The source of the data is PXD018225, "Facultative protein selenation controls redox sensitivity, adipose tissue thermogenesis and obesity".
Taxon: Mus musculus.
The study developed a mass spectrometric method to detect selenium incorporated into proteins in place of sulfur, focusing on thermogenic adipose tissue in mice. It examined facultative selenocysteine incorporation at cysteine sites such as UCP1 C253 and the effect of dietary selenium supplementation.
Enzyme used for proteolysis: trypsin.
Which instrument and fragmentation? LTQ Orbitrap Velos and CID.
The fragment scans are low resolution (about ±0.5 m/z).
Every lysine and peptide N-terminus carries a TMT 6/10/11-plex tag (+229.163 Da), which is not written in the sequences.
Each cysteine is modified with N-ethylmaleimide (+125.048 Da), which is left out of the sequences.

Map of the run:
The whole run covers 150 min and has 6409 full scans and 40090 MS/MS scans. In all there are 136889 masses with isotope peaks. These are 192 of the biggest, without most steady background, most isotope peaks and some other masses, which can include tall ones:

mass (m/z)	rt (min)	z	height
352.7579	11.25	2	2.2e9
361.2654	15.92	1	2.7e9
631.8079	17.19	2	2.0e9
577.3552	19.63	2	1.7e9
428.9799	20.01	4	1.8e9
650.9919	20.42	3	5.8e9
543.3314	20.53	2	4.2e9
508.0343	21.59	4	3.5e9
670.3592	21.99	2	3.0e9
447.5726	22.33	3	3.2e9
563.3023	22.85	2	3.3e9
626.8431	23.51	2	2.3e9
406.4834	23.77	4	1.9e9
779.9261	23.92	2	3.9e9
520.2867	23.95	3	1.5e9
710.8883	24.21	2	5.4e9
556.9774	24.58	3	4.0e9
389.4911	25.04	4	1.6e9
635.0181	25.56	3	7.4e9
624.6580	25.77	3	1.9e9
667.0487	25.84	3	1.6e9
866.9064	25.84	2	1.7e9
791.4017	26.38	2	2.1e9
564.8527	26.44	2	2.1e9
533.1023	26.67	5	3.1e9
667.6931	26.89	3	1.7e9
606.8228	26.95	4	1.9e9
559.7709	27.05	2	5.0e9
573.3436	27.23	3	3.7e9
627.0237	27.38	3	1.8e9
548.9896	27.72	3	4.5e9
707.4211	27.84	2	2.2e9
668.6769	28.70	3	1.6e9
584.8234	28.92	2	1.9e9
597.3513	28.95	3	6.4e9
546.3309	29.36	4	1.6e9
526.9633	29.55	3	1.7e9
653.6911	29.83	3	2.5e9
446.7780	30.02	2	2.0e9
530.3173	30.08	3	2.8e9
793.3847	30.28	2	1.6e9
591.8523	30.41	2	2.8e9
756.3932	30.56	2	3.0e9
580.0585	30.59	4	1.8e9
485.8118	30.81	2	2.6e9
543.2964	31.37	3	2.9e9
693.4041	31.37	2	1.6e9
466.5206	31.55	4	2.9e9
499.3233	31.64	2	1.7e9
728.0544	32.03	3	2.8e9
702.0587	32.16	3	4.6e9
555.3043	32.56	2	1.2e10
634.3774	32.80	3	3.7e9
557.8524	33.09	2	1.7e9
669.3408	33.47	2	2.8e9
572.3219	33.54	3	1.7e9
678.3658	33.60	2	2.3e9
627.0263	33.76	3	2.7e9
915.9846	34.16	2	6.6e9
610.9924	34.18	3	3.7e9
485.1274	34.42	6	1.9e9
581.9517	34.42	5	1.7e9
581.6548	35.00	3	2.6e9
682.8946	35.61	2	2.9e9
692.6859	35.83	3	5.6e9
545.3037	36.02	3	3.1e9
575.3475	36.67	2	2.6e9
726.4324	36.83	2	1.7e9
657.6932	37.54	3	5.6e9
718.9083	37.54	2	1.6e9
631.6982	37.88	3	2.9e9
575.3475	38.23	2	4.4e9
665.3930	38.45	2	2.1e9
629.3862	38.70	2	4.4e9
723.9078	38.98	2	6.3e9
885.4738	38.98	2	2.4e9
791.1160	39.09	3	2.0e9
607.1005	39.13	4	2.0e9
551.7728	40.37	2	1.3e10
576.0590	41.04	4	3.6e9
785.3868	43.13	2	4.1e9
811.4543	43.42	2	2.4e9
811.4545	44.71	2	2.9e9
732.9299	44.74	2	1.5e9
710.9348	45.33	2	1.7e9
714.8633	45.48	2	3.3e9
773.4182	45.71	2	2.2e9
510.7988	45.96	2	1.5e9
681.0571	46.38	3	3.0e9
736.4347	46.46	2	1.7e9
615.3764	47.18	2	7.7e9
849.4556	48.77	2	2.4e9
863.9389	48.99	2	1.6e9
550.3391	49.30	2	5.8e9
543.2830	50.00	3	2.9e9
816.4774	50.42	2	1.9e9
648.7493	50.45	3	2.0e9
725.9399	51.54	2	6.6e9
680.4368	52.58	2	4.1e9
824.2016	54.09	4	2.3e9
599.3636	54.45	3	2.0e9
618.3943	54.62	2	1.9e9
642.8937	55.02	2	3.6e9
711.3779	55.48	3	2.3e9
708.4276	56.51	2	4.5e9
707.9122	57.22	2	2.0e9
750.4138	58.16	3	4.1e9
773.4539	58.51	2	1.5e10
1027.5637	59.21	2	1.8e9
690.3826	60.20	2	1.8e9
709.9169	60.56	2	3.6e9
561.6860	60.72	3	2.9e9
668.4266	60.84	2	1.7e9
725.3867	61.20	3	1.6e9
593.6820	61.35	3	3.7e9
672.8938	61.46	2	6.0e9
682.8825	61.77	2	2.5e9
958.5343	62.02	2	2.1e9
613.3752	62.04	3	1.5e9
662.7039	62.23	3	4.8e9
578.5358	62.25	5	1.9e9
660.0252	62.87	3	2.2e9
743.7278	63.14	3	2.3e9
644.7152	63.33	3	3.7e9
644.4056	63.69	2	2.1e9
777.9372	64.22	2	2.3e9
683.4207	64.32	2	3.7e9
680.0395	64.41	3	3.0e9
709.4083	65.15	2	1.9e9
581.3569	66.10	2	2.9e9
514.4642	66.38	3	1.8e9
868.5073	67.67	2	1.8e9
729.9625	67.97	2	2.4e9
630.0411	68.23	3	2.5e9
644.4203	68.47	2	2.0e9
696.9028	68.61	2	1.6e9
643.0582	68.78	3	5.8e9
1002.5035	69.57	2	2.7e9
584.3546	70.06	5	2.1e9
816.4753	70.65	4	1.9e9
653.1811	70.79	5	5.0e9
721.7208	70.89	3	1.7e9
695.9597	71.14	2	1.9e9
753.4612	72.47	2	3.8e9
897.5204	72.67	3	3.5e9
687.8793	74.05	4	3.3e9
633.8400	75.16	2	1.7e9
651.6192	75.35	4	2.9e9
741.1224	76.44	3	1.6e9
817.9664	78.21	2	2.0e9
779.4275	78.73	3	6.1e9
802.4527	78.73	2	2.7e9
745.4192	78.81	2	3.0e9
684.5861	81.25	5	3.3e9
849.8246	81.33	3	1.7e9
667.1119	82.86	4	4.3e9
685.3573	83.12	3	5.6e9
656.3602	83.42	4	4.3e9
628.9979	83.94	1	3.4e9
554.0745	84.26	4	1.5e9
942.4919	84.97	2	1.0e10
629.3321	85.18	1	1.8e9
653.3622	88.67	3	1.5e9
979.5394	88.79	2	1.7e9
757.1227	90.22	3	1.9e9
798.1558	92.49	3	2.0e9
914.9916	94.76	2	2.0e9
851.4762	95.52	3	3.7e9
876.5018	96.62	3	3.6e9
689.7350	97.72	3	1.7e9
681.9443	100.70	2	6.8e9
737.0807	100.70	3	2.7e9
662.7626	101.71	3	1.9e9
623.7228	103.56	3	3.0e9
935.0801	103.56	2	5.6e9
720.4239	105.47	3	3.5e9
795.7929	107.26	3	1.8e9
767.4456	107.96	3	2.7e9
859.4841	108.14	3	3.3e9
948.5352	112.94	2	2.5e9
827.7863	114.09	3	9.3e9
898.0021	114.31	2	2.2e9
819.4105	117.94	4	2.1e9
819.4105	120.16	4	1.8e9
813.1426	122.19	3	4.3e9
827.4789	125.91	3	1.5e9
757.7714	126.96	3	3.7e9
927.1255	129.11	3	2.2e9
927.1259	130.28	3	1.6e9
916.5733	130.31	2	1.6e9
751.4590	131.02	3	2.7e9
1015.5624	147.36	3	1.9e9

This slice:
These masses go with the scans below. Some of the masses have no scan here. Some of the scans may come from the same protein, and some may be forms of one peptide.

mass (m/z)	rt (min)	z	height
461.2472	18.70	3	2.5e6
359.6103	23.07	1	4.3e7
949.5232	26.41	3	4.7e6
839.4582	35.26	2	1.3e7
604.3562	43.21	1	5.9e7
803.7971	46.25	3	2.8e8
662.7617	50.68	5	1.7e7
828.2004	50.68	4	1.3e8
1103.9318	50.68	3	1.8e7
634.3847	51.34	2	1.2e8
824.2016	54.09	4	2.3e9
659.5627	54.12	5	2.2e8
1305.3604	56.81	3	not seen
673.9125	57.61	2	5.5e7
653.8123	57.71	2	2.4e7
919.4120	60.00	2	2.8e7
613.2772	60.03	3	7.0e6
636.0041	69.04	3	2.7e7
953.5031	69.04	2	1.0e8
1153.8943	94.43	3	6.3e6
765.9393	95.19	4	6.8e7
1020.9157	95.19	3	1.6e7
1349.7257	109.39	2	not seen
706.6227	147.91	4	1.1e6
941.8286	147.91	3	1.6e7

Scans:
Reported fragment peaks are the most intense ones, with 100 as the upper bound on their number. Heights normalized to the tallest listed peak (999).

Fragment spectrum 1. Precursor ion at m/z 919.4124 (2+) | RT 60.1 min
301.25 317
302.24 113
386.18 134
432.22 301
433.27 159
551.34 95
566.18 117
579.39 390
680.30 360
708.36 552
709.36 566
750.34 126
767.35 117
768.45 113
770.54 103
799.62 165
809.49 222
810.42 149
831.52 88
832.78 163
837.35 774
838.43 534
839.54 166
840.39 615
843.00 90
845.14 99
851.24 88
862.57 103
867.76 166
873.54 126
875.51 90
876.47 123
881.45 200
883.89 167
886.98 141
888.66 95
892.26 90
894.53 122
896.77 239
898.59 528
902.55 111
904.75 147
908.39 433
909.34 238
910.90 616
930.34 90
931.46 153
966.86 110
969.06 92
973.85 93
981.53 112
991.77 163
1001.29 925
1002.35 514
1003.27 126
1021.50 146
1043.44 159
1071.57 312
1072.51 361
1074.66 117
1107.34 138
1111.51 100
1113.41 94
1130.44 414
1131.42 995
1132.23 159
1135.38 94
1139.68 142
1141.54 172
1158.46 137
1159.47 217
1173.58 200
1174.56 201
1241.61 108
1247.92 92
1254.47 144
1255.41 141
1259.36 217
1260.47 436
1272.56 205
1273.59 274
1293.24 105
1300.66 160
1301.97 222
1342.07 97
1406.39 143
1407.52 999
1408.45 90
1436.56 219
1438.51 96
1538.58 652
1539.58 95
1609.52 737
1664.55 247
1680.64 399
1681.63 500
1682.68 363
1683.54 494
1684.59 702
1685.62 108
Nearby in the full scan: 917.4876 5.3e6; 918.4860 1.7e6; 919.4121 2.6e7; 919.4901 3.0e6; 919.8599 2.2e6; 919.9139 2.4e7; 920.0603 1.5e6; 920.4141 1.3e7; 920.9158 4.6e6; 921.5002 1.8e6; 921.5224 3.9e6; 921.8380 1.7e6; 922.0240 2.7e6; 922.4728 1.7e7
Ranked matches:
* AMFEEAYSNYCR	near certain
From: Atypical kinase COQ8A, mitochondrial (Coq8a, Q60936)
Marked peaks:
- 301.25: b1
- 386.18: y2-NH3
- 432.22: b2
- 551.34: a3
- 566.18: y3
- 579.39: b3
- 680.30: y4
- 708.36: b4
- 767.35: y5
- 809.49: a5
- 837.35: b5
- 838.43: b5 iso1
- 908.39: b6
- 909.34: b6 iso1
- 930.34: y6
- 1001.29: y7
- 1002.35: y7 iso1
- 1071.57: b7
- 1113.41: y8-NH3
- 1130.44: y8
- 1158.46: b8
- 1254.47: b9-H2O
- 1255.41: b9-H2O iso1
- 1259.36: y9
- 1272.56: b9

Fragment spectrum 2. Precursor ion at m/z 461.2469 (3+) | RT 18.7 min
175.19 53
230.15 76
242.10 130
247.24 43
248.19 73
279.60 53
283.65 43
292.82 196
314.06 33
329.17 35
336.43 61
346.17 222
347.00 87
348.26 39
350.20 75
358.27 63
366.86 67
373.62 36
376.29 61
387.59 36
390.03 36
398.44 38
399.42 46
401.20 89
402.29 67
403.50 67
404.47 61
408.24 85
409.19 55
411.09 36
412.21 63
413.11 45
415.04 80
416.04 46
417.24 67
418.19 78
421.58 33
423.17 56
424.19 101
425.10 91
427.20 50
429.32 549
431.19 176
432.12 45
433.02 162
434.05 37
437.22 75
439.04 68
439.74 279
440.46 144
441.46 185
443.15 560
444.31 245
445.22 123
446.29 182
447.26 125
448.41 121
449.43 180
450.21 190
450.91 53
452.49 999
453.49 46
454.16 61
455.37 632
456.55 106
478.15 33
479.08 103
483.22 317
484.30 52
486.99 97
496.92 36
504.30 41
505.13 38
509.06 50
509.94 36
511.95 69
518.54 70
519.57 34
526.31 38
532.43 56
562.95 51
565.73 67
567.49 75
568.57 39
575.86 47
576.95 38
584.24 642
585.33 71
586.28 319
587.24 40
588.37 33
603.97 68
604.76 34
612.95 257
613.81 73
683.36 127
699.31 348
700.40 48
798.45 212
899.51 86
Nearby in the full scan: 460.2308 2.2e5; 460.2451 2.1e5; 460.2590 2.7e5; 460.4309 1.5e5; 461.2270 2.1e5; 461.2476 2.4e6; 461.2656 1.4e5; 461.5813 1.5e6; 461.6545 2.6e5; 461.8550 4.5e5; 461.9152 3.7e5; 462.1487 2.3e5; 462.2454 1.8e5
Ranked matches:
* QCLVTHNGR	near certain
From: H(+)/Cl(-) exchange transporter 5 (Clcn5, Q9WVD4)
Marked peaks:
- 175.19: y1
- 242.10: y4^2
- 292.82: y5^2
- 346.17: y3
- 358.27: b1
- 441.46: b5-H2O^2
- 450.21: b5^2
- 455.37: p-H2O^3
- 483.22: y4
- 484.30: y4 iso1
- 584.24: y5
- 585.33: y5 iso1
- 586.28: b2
- 587.24: b2 iso1
- 683.36: y6
- 699.31: b3
- 700.40: b3 iso1
- 798.45: b4
- 899.51: b5

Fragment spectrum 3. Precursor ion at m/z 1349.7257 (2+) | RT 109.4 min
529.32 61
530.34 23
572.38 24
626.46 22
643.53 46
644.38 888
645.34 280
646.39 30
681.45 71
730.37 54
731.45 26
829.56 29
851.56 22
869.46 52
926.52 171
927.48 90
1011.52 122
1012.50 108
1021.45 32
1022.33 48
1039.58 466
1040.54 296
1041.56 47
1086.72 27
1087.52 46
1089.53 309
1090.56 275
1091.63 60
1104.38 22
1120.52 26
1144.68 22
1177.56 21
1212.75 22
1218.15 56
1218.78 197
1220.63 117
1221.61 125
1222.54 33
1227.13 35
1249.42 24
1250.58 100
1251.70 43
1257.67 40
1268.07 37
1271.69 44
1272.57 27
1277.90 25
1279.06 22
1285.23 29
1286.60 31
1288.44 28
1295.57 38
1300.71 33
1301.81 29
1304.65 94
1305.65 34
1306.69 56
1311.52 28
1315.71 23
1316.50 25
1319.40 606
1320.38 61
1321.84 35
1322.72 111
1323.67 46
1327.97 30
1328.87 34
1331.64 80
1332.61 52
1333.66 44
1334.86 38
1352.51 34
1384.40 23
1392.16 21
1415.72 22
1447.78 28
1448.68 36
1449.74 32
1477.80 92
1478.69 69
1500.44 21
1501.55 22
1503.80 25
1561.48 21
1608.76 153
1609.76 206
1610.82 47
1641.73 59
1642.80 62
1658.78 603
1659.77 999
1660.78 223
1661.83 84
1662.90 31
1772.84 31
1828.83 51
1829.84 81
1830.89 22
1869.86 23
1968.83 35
Ranked matches:
* IGEDPQGIPNN[+0.9840]LMPYVSQVAIGR	long shot
* IGEDPQGIPN[+0.9840]NLMPYVSQVAIGR	long shot
* IGEDPQGIPNNLMPYVSQVAIGR as its M+1 isotope	long shot
From: UDP-glucose 4-epimerase (Gale, Q8R059)
Marked peaks for the first candidate:
- 529.32: b3
- 530.34: b3 iso1
- 644.38: b4
- 645.34: b4 iso1
- 730.37: y7
- 731.45: y7 iso1
- 829.56: y8
- 869.46: b6
- 926.52: b7
- 927.48: b7 iso1
- 1011.52: a8
- 1021.45: b8-H2O
- 1039.58: b8
- 1040.54: b8 iso1
- 1089.53: y10
- 1220.63: y11
- 1250.58: b10
- 1251.70: b10 iso1
- 1315.71: y12-H2O
- 1448.68: y13
- 1449.74: y13 iso1
- 1478.69: b12
- 1609.76: b13
- 1610.82: b13 iso1
- 1641.73: y15-H2O
- 1659.77: y15
- 1660.78: y15 iso1
- 1772.84: y16
- 1829.84: y17
- 1830.89: y17 iso1
- 1869.86: b15

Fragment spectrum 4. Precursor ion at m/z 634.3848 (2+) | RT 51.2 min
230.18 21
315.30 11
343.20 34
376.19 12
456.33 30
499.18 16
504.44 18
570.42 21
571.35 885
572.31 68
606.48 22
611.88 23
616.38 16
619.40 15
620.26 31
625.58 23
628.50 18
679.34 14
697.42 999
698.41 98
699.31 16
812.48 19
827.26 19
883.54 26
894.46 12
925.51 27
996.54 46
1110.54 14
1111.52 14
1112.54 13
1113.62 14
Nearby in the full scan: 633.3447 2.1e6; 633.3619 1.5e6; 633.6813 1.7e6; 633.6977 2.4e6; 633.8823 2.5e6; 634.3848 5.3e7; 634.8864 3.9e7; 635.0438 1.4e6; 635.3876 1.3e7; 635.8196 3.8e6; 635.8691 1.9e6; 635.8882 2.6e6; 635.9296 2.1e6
Ranked matches:
* LLDPSQIPR	near certain
From: Dolichyl pyrophosphate Glc1Man9GlcNAc2 alpha-1,3-glucosyltransferase (Alg8, Q6P8H8)
Marked peaks:
- 315.30: a1
- 343.20: b1
- 456.33: b2
- 571.35: b3
- 572.31: b3 iso1
- 625.58: p-H2O^2
- 679.34: y6-H2O
- 697.42: y6
- 698.41: y6 iso1
- 883.54: b6
- 925.51: y8
- 996.54: b7

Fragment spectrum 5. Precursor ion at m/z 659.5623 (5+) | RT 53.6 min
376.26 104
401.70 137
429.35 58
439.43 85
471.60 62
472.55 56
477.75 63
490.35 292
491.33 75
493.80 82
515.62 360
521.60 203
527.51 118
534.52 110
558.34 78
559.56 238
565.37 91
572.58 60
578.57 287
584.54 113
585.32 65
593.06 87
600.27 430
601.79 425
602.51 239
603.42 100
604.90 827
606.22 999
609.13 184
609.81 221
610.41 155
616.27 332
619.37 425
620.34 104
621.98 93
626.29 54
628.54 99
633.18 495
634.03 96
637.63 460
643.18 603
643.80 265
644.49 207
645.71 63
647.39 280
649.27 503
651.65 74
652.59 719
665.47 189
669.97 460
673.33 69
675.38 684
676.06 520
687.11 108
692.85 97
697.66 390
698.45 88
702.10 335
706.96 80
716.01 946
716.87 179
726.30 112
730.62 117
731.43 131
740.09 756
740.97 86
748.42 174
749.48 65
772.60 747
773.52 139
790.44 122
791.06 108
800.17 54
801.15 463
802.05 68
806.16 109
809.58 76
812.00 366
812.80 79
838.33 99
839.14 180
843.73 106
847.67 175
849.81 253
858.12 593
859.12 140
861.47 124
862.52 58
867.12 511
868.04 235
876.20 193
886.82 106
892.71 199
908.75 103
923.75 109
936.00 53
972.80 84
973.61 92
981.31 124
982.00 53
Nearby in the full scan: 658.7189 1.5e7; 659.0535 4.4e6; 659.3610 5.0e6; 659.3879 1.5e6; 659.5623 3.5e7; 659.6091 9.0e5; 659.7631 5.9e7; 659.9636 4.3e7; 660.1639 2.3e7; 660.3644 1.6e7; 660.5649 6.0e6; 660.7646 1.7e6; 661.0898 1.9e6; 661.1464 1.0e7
Ranked matches:
* GAAEDGDKLDIGNTEMKLEENK	near certain
From: B-cell receptor-associated protein 31 (Bcap31, Q61335)
Marked peaks:
- 376.26: y1
- 429.35: b3
- 490.35: y2
- 491.33: y2 iso1
- 558.34: b4
- 601.79: b8^2
- 619.37: y3
- 620.34: y3 iso1
- 673.33: b5
- 716.01: b10^2
- 740.09: y8^2
- 748.42: y4
- 749.48: y4 iso1
- 772.60: b11^2
- 801.15: b12^2
- 812.00: b17^3
- 858.12: b13^2
- 861.47: y5
- 862.52: y5 iso1
- 876.20: y11^2
- 908.75: b14^2

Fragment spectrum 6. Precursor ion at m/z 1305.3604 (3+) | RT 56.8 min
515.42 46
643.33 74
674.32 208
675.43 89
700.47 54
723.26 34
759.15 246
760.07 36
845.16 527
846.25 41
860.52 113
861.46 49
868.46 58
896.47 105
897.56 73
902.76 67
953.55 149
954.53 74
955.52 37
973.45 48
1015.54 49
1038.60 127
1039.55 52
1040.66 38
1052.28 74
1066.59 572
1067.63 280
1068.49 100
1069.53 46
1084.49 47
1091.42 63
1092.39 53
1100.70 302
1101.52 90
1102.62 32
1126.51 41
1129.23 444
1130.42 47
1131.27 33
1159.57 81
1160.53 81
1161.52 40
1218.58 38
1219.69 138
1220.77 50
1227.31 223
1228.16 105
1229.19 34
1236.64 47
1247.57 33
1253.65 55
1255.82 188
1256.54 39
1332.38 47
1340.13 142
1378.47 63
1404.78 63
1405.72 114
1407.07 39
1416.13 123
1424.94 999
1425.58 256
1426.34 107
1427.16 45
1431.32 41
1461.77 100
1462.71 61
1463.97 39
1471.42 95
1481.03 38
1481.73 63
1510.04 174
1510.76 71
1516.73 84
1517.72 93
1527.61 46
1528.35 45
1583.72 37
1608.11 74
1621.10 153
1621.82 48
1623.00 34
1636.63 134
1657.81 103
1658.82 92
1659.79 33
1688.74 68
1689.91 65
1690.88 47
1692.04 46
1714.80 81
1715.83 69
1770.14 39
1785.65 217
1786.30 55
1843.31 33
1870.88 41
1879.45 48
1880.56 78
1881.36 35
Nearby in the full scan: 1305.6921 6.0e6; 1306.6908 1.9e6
Ranked matches:
* DGLQGPVGLP[+15.9949]GPAGPVGPP[+15.9949]GEDGDKGEIGEP[+15.9949]GQK	likely
From: Collagen alpha-1(V) chain (Col5a1, O88207), if the peptide is right
Marked peaks:
- 515.42: b3
- 643.33: b4
- 674.32: y4
- 675.43: y4 iso1
- 700.47: b5
- 759.15: y10^2
- 845.16: y12^2
- 860.52: y6
- 861.46: y6 iso1
- 868.46: a7
- 896.47: b7
- 953.55: b8
- 954.53: b8 iso1
- 973.45: y7
- 1038.60: a9
- 1066.59: b9
- 1067.63: b9 iso1
- 1100.70: y17^2
- 1129.23: y18^2
- 1159.57: y9
- 1219.69: b11-NH3
- 1220.77: b11-NH3 iso1
- 1227.31: y20^2
- 1236.64: b11
- 1255.82: y21^2
- 1340.13: y23^2
- 1404.78: b13
- 1424.94: y25^2
- 1461.77: b14
- 1462.71: b14 iso1
- 1471.42: b27^2
- 1510.04: y27^2
- 1516.73: y10
- 1517.72: y10 iso1
- 1621.10: b30^2
- 1636.63: y30^2
- 1657.81: b16
- 1658.82: b16 iso1
- 1714.80: b17
- 1715.83: b17 iso1
- 1785.65: y33^2

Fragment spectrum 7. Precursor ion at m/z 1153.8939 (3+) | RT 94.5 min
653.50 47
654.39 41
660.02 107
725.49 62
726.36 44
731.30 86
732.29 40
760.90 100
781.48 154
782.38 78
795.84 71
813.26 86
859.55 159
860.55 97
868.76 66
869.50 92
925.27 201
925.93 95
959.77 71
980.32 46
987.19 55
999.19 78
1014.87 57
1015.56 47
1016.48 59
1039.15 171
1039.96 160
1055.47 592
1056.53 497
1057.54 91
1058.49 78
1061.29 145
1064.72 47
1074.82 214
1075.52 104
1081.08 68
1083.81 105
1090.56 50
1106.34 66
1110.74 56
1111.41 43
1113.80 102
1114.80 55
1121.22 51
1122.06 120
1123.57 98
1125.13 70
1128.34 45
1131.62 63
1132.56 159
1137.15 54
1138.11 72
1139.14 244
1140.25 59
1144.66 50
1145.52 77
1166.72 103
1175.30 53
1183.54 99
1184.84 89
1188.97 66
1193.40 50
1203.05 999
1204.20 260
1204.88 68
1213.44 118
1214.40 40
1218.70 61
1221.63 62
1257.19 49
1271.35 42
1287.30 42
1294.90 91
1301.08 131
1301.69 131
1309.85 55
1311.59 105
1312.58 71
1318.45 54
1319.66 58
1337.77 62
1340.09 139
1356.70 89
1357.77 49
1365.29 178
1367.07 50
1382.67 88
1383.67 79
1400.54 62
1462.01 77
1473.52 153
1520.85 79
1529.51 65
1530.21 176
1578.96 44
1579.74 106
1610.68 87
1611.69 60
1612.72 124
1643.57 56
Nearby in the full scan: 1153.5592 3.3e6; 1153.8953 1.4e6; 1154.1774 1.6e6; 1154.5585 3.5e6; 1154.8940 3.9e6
Ranked matches:
* FEFQPHMGDMASQ[+0.9840]LCAQQPVQSELVQR	likely
* FEFQPHMGDMASQLCAQ[+0.9840]QPVQSELVQR	long shot
From: SLIT-ROBO Rho GTPase-activating protein 2 (Srgap2, Q91Z67), if the peptide is right
Marked peaks for the first candidate:
- 653.50: b3
- 660.02: b9^2
- 731.30: y6
- 732.29: y6 iso1
- 760.90: b11^2
- 781.48: b4
- 782.38: b4 iso1
- 859.55: y7
- 1015.56: b6
- 1055.47: y9
- 1056.53: y9 iso1
- 1139.14: b17^2
- 1166.72: y10-NH3
- 1183.54: y10
- 1203.05: b18^2
- 1301.08: b20^2
- 1311.59: y11
- 1312.58: y11 iso1
- 1340.09: y23^2
- 1365.29: b21^2
- 1382.67: y12
- 1383.67: y12 iso1
- 1473.52: b23^2
- 1610.68: y13
- 1611.69: y13 iso1
- 1643.57: b26^2

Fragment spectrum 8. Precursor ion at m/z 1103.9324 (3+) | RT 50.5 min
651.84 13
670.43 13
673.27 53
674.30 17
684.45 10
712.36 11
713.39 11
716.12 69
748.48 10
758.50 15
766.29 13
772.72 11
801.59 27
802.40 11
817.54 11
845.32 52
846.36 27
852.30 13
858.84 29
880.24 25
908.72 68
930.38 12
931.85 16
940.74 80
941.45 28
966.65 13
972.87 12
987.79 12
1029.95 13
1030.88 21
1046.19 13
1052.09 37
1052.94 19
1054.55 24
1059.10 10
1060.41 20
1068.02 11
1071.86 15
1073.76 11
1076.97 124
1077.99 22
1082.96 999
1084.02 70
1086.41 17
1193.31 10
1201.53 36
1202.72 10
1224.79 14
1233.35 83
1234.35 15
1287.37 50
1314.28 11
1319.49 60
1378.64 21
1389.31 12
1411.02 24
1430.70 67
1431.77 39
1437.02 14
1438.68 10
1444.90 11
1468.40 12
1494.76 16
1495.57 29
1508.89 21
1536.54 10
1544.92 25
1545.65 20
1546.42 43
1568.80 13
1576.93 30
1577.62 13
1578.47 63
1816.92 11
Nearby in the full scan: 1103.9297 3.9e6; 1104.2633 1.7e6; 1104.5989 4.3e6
Compared with scan 5, this peptide measures about 16.00 Da heavier. The peaks in common include that scan's b5, b10^2 and b14^2.
Ranked matches:
* GAAEDGDKLDIGNTEM[+15.9949]KLEENK	near certain
From: B-cell receptor-associated protein 31 (Bcap31, Q61335)
Marked peaks:
- 673.27: b5
- 674.30: b5 iso1
- 716.12: b10^2
- 845.32: b7
- 846.36: b7 iso1
- 908.72: b14^2
- 940.74: y12^2
- 1054.55: y14^2
- 1233.35: y15^2
- 1319.49: y17^2
- 1411.02: b20^2
- 1430.70: b10
- 1431.77: b10 iso1

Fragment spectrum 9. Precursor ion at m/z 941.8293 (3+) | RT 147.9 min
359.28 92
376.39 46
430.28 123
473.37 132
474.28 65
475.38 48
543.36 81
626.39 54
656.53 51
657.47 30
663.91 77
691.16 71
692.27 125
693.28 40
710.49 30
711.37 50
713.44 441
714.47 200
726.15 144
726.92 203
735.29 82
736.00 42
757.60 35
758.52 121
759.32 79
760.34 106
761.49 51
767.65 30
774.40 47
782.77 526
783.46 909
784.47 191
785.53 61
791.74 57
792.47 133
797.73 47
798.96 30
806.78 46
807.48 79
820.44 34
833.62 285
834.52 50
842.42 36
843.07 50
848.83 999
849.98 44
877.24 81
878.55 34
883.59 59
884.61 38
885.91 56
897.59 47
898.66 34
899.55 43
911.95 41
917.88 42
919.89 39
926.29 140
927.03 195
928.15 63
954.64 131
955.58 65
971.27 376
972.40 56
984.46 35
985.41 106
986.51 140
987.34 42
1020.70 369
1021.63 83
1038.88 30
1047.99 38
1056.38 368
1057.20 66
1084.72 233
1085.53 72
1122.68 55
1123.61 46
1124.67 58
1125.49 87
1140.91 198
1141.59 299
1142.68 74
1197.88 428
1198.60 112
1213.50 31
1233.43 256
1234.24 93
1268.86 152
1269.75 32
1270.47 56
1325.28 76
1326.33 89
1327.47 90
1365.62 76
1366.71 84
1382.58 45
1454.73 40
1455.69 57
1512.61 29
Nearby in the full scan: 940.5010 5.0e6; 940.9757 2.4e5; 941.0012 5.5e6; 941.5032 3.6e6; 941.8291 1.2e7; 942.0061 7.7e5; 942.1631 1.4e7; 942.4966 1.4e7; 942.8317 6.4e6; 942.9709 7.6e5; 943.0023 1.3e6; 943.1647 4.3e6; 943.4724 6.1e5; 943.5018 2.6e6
Ranked matches:
* YCTFNDDIQGTASVAVAGLLAALR	very likely
From: NADP-dependent malic enzyme (Me1, P06801)
Marked peaks:
- 359.28: y3
- 430.28: y4
- 543.36: y5
- 656.53: y6
- 713.44: y7
- 714.47: y7 iso1
- 833.62: b12-H2O^2
- 842.42: b12^2
- 883.59: y9
- 884.61: y9 iso1
- 885.91: b13^2
- 954.64: y10
- 955.58: y10 iso1
- 971.27: b15^2
- 1020.70: b16^2
- 1056.38: b17^2
- 1084.72: b18^2
- 1140.91: b19^2 or y12
- 1197.88: b20^2
- 1213.50: b7
- 1233.43: b21^2
- 1268.86: b22^2
- 1325.28: b23^2
- 1454.73: b9

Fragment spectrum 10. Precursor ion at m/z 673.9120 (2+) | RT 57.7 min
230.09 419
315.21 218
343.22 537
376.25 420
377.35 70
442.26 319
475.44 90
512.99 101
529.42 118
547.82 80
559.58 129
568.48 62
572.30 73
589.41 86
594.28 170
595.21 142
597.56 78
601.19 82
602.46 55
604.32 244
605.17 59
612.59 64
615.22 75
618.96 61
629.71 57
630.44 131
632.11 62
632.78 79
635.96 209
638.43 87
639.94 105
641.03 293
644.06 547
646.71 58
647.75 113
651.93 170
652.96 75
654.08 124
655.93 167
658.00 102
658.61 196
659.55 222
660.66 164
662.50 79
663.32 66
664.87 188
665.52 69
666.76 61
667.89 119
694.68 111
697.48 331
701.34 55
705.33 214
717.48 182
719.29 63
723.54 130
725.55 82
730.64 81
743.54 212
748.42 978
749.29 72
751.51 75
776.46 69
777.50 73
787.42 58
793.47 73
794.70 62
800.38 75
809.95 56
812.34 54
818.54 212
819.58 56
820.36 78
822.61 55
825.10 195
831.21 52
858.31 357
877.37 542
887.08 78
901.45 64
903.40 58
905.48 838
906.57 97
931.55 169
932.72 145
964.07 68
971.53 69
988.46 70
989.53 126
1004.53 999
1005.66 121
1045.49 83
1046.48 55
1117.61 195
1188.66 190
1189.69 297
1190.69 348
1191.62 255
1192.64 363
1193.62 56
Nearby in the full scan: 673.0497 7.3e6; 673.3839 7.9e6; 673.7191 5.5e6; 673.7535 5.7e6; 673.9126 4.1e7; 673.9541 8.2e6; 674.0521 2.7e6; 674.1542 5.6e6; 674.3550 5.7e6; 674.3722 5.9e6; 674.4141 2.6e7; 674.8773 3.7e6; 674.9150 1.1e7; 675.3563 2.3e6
Ranked matches:
* IVSTLCK	near certain
From: Atypical kinase COQ8A, mitochondrial (Coq8a, Q60936)
Marked peaks:
- 315.21: a1
- 343.22: b1
- 376.25: y1
- 377.35: y1 iso1
- 442.26: b2
- 529.42: b3
- 604.32: y2
- 605.17: y2 iso1
- 630.44: b4
- 664.87: p-H2O^2
- 717.48: y3
- 725.55: b5-H2O
- 743.54: b5
- 800.38: y4-H2O
- 818.54: y4
- 819.58: y4 iso1
- 905.48: y5
- 906.57: y5 iso1
- 971.53: b6
- 1004.53: y6
- 1005.66: y6 iso1

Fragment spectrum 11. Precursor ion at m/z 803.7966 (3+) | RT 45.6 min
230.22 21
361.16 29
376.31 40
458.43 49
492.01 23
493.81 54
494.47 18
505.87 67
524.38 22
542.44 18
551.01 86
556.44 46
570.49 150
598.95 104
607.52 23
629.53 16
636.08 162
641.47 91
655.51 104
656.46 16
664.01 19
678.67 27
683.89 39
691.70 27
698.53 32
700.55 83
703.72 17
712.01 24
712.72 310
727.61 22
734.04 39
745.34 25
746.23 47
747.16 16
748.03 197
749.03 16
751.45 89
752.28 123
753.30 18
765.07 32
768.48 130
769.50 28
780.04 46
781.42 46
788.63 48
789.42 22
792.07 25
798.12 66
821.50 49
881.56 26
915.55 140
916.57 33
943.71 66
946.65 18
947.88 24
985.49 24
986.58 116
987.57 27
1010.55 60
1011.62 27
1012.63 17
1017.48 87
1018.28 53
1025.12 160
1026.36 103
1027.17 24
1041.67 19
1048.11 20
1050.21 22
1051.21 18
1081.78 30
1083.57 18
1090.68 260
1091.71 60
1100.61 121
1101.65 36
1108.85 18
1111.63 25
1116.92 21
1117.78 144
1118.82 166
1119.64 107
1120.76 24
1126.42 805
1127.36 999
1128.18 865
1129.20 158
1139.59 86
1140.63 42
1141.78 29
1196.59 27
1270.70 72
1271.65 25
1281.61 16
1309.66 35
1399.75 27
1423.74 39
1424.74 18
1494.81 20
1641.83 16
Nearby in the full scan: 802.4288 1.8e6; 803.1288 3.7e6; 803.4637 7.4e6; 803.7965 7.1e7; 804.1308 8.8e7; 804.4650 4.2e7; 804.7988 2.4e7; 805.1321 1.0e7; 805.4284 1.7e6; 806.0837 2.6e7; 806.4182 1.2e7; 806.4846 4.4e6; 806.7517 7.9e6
Ranked matches: none found

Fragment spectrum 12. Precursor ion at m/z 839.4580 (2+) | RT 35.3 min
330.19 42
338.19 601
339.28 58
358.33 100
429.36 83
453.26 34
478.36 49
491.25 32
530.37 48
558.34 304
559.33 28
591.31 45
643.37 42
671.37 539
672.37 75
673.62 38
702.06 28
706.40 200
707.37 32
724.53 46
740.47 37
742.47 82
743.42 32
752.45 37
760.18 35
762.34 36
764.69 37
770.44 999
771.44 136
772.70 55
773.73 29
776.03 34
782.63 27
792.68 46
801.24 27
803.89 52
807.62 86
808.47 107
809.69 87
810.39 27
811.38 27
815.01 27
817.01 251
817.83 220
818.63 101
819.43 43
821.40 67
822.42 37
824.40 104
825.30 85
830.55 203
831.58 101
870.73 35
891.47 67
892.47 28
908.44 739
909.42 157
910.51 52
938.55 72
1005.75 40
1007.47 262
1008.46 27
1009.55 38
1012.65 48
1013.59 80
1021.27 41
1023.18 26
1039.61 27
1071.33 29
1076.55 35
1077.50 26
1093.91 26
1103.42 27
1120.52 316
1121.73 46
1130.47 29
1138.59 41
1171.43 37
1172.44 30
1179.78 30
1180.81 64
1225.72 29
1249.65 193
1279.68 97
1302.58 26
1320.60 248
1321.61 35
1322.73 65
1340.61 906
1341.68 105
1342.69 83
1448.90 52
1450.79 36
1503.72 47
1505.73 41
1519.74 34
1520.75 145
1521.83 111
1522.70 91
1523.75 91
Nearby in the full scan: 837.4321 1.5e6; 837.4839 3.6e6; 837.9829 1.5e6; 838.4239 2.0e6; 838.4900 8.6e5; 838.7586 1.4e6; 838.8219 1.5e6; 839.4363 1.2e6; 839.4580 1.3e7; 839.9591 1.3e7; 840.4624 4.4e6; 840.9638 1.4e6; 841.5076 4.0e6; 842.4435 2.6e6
Ranked matches:
* QAELVPATVSDYR	near certain
From: Small subunit processome component 20 homolog (Utp20, Q5XG71)
Marked peaks:
- 330.19: a1
- 338.19: y2
- 358.33: b1
- 429.36: b2
- 453.26: y3
- 530.37: a3
- 558.34: b3
- 559.33: b3 iso1
- 643.37: a4
- 671.37: b4
- 672.37: b4 iso1
- 740.47: y6
- 742.47: a5
- 752.45: b5-H2O
- 770.44: b5
- 771.44: b5 iso1
- 830.55: p-H2O^2
- 891.47: y8-NH3
- 892.47: y8-NH3 iso1
- 908.44: y8
- 909.42: y8 iso1
- 938.55: b7
- 1007.47: y9
- 1008.46: y9 iso1
- 1039.61: b8
- 1120.52: y10
- 1138.59: b9
- 1225.72: b10
- 1249.65: y11
- 1302.58: y12-H2O
- 1320.60: y12
- 1321.61: y12 iso1
- 1322.73: b11-H2O
- 1340.61: b11
- 1341.68: b11 iso1
- 1503.72: b12

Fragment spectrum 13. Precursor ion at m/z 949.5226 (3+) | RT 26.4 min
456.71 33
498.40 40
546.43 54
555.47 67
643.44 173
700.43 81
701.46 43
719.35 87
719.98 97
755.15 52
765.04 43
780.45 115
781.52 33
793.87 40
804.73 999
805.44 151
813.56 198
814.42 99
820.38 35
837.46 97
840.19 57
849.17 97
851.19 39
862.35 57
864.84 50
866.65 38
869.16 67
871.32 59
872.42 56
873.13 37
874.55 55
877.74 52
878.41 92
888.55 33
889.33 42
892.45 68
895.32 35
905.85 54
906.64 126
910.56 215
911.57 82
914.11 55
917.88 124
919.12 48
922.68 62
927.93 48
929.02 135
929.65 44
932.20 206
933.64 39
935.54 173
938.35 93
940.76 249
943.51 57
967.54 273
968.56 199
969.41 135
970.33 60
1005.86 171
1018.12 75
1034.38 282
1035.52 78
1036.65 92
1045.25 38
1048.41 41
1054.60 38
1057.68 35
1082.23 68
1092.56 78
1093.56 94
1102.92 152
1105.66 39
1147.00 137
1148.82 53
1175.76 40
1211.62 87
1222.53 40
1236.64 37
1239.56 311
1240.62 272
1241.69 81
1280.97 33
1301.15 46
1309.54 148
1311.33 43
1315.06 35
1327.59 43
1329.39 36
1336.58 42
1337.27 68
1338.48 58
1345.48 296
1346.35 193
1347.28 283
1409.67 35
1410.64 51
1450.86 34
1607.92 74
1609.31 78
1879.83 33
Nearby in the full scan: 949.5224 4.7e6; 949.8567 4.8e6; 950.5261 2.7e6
Ranked matches:
* GPNGPQGPTGFP[+15.9949]GP[+15.9949]KGPP[+15.9949]GPP[+15.9949]GK	likely
From: Collagen alpha-1(V) chain (Col5a1, O88207), if the peptide is right
Marked peaks:
- 498.40: b3
- 546.43: y3
- 555.47: b4
- 643.44: y4
- 700.43: y5
- 701.46: y5 iso1
- 780.45: b6
- 781.52: b6 iso1
- 804.73: y12^2
- 813.56: y6
- 814.42: y6 iso1
- 837.46: b7
- 878.41: y13^2
- 906.64: y14^2
- 910.56: y7
- 911.57: y7 iso1
- 940.76: b15^2
- 967.54: y8
- 968.56: y8 iso1
- 1005.86: y16^2
- 1034.38: y17^2
- 1092.56: b10
- 1093.56: b19-H2O^2
- 1102.92: b19^2
- 1147.00: y19^2
- 1239.56: b11
- 1240.62: b11 iso1
- 1409.67: b13
- 1607.92: y12

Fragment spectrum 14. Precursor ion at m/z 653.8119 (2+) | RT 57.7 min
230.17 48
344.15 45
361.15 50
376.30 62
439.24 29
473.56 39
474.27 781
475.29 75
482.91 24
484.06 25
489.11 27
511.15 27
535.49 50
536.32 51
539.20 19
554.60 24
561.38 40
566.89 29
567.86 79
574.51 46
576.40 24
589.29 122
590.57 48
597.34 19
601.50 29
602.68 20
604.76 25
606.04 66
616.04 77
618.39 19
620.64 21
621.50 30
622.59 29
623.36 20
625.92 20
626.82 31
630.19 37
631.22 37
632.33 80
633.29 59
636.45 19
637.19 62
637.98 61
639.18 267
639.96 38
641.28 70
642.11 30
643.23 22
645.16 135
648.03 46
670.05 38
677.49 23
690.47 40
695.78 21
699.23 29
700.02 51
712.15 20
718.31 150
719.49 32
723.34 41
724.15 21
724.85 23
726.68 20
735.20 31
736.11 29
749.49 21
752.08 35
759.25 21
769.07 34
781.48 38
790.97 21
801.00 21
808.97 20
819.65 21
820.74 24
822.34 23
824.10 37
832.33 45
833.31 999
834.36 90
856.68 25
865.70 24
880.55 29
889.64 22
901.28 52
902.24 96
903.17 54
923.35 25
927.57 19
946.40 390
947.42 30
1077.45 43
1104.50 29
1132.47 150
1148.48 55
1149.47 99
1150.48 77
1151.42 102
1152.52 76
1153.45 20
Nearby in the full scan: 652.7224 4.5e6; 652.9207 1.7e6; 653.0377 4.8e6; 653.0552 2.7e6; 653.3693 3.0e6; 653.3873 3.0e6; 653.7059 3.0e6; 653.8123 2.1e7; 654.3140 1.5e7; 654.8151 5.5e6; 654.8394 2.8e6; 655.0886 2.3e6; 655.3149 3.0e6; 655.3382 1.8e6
Ranked matches:
* MCEDLWR	very likely
From: UDP-glucose 4-epimerase (Gale, Q8R059)
Marked peaks:
- 344.15: y2-NH3
- 474.27: y3
- 475.29: y3 iso1
- 589.29: b2 or y4
- 718.31: b3 or y5
- 833.31: b4
- 834.36: b4 iso1
- 946.40: y6
- 947.42: y6 iso1
- 1132.47: b6

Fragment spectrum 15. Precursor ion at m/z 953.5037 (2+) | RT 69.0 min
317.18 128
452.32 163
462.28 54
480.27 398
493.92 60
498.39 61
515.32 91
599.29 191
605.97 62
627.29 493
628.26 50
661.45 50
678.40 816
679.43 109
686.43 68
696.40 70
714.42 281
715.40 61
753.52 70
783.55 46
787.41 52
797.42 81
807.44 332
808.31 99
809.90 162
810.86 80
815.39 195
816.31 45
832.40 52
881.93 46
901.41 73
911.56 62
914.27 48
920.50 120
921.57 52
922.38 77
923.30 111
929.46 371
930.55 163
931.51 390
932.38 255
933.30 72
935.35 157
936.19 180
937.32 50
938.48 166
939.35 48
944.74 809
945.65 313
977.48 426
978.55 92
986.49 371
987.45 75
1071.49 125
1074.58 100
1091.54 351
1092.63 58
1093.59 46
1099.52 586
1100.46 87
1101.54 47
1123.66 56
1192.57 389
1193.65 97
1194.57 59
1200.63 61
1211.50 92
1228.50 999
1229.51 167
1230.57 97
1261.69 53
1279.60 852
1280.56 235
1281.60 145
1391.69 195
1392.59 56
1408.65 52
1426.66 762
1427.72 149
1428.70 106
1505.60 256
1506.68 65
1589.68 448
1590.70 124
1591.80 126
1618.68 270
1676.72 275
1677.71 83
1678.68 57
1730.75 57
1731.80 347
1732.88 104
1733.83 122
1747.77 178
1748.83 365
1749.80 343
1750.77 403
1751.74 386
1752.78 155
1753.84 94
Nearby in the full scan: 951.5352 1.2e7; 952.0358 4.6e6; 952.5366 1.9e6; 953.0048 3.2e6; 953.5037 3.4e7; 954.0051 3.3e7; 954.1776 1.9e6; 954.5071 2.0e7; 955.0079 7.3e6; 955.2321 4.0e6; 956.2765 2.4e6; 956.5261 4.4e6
Ranked matches:
* SYFSTNGIEYNIIR	near certain
From: Lysosomal acid glucosylceramidase (Gba1, P17439)
Marked peaks:
- 317.18: b1
- 452.32: a2
- 462.28: b2-H2O
- 480.27: b2
- 498.39: y4-NH3
- 515.32: y4
- 599.29: a3
- 627.29: b3
- 628.26: b3 iso1
- 661.45: y5-NH3
- 678.40: y5
- 679.43: y5 iso1
- 686.43: a4
- 696.40: b4-H2O
- 787.41: a5
- 797.42: b5-H2O
- 807.44: y6
- 808.31: y6 iso1
- 815.39: b5
- 816.31: b5 iso1
- 901.41: a6
- 920.50: y7
- 921.57: y7 iso1
- 929.46: b6
- 930.55: b6 iso1
- 944.74: p-H2O^2
- 977.48: y8
- 978.55: y8 iso1
- 986.49: b7
- 987.45: b7 iso1
- 1071.49: a8
- 1074.58: y9-NH3
- 1091.54: y9
- 1092.63: y9 iso1
- 1099.52: b8
- 1100.46: b8 iso1
- 1192.57: y10
- 1193.65: y10 iso1
- 1200.63: a9
- 1211.50: b9-NH3
- 1228.50: b9
- 1229.51: b9 iso1
- 1261.69: y11-H2O
- 1279.60: y11
- 1280.56: y11 iso1
- 1391.69: b10
- 1392.59: b10 iso1
- 1408.65: y12-H2O
- 1426.66: y12
- 1427.72: y12 iso1
- 1505.60: b11
- 1506.68: b11 iso1
- 1589.68: y13
- 1590.70: y13 iso1
- 1618.68: b12
- 1731.80: b13
- 1732.88: b13 iso1

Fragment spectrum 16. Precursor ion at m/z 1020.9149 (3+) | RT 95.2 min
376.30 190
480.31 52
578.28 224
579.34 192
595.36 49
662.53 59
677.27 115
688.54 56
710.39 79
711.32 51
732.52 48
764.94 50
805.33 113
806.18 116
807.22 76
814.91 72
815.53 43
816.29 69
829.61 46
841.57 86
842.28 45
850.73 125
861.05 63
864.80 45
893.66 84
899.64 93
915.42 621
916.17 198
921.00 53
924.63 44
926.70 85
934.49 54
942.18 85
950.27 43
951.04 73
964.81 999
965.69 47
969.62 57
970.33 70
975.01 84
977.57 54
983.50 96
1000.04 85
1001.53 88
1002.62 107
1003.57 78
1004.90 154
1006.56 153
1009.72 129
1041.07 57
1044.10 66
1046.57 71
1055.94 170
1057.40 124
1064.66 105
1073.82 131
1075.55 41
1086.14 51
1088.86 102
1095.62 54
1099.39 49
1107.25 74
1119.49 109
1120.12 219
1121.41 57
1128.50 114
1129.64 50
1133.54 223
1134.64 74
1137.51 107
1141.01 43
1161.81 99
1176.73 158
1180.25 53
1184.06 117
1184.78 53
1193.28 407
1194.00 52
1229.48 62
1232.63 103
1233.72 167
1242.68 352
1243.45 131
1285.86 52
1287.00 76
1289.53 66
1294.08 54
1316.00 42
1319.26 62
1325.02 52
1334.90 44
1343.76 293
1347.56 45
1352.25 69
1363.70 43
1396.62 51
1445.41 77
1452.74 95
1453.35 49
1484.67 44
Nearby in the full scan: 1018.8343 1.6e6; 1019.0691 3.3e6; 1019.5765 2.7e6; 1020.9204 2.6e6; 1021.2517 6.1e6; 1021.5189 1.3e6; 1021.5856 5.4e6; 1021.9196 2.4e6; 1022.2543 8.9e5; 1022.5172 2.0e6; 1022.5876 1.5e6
Ranked matches:
* HIDDKVFLTTAEVISQQVSDK	near certain
From: NADP-dependent malic enzyme (Me1, P06801)
Marked peaks:
- 376.30: y1
- 480.31: b2
- 578.28: y3
- 595.36: b3
- 677.27: y4
- 710.39: b4
- 805.33: y5
- 814.91: b10^2
- 841.57: b11-H2O^2
- 850.73: b11^2
- 915.42: b12^2
- 964.81: b13^2
- 1064.66: b15^2
- 1128.50: b16^2
- 1133.54: y8
- 1134.64: y8 iso1
- 1232.63: y9
- 1242.68: b18^2

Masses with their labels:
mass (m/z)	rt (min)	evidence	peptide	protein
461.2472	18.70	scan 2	QCLVTHNGR	Clcn5
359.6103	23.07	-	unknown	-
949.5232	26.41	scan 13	GPNGPQGPTGFP[+15.9949]GP[+15.9949]KGPP[+15.9949]GPP[+15.9949]GK (uncertain)	Col5a1, if the peptide is right
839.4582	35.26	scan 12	QAELVPATVSDYR	Utp20
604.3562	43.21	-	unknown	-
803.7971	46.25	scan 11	unknown	-
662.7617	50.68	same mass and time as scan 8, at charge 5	GAAEDGDKLDIGNTEM[+15.9949]KLEENK	Bcap31
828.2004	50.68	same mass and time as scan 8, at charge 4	GAAEDGDKLDIGNTEM[+15.9949]KLEENK	Bcap31
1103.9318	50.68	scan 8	GAAEDGDKLDIGNTEM[+15.9949]KLEENK	Bcap31
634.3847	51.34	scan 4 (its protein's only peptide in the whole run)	LLDPSQIPR	Alg8 (rests on one peptide)
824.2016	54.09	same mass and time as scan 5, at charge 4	GAAEDGDKLDIGNTEMKLEENK	Bcap31
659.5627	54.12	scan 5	GAAEDGDKLDIGNTEMKLEENK	Bcap31
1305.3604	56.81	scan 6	DGLQGPVGLP[+15.9949]GPAGPVGPP[+15.9949]GEDGDKGEIGEP[+15.9949]GQK (uncertain)	Col5a1, if the peptide is right
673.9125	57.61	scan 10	IVSTLCK	Coq8a
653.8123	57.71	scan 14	MCEDLWR	Gale
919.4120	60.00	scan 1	AMFEEAYSNYCR	Coq8a
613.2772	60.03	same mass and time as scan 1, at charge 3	AMFEEAYSNYCR	Coq8a
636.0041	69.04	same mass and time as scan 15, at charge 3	SYFSTNGIEYNIIR	Gba1
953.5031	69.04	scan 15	SYFSTNGIEYNIIR	Gba1
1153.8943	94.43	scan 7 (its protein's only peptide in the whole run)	FEFQPHMGDMASQ[+0.9840]LCAQQPVQSELVQR (uncertain)	Srgap2, if the peptide is right (rests on one peptide)
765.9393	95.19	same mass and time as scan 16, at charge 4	HIDDKVFLTTAEVISQQVSDK	Me1
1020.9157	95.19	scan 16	HIDDKVFLTTAEVISQQVSDK	Me1
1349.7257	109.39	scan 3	IGEDPQGIPNN[+0.9840]LMPYVSQVAIGR (uncertain)	Gale
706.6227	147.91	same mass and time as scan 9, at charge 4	YCTFNDDIQGTASVAVAGLLAALR	Me1
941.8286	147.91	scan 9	YCTFNDDIQGTASVAVAGLLAALR	Me1

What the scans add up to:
- Scans 1 and 10: 2 peptides of Atypical kinase COQ8A, mitochondrial (Coq8a, Q60936). These scans cover residues 260-266 and 628-639 of its 645 residues.
- Scans 3 and 14: 2 peptides of UDP-glucose 4-epimerase (Gale, Q8R059). These scans cover residues 196-218 and 328-334 of its 347 residues.
- Scans 9 and 16: 2 peptides of NADP-dependent malic enzyme (Me1, P06801). These scans cover residues 263-286 and 472-492 of its 572 residues.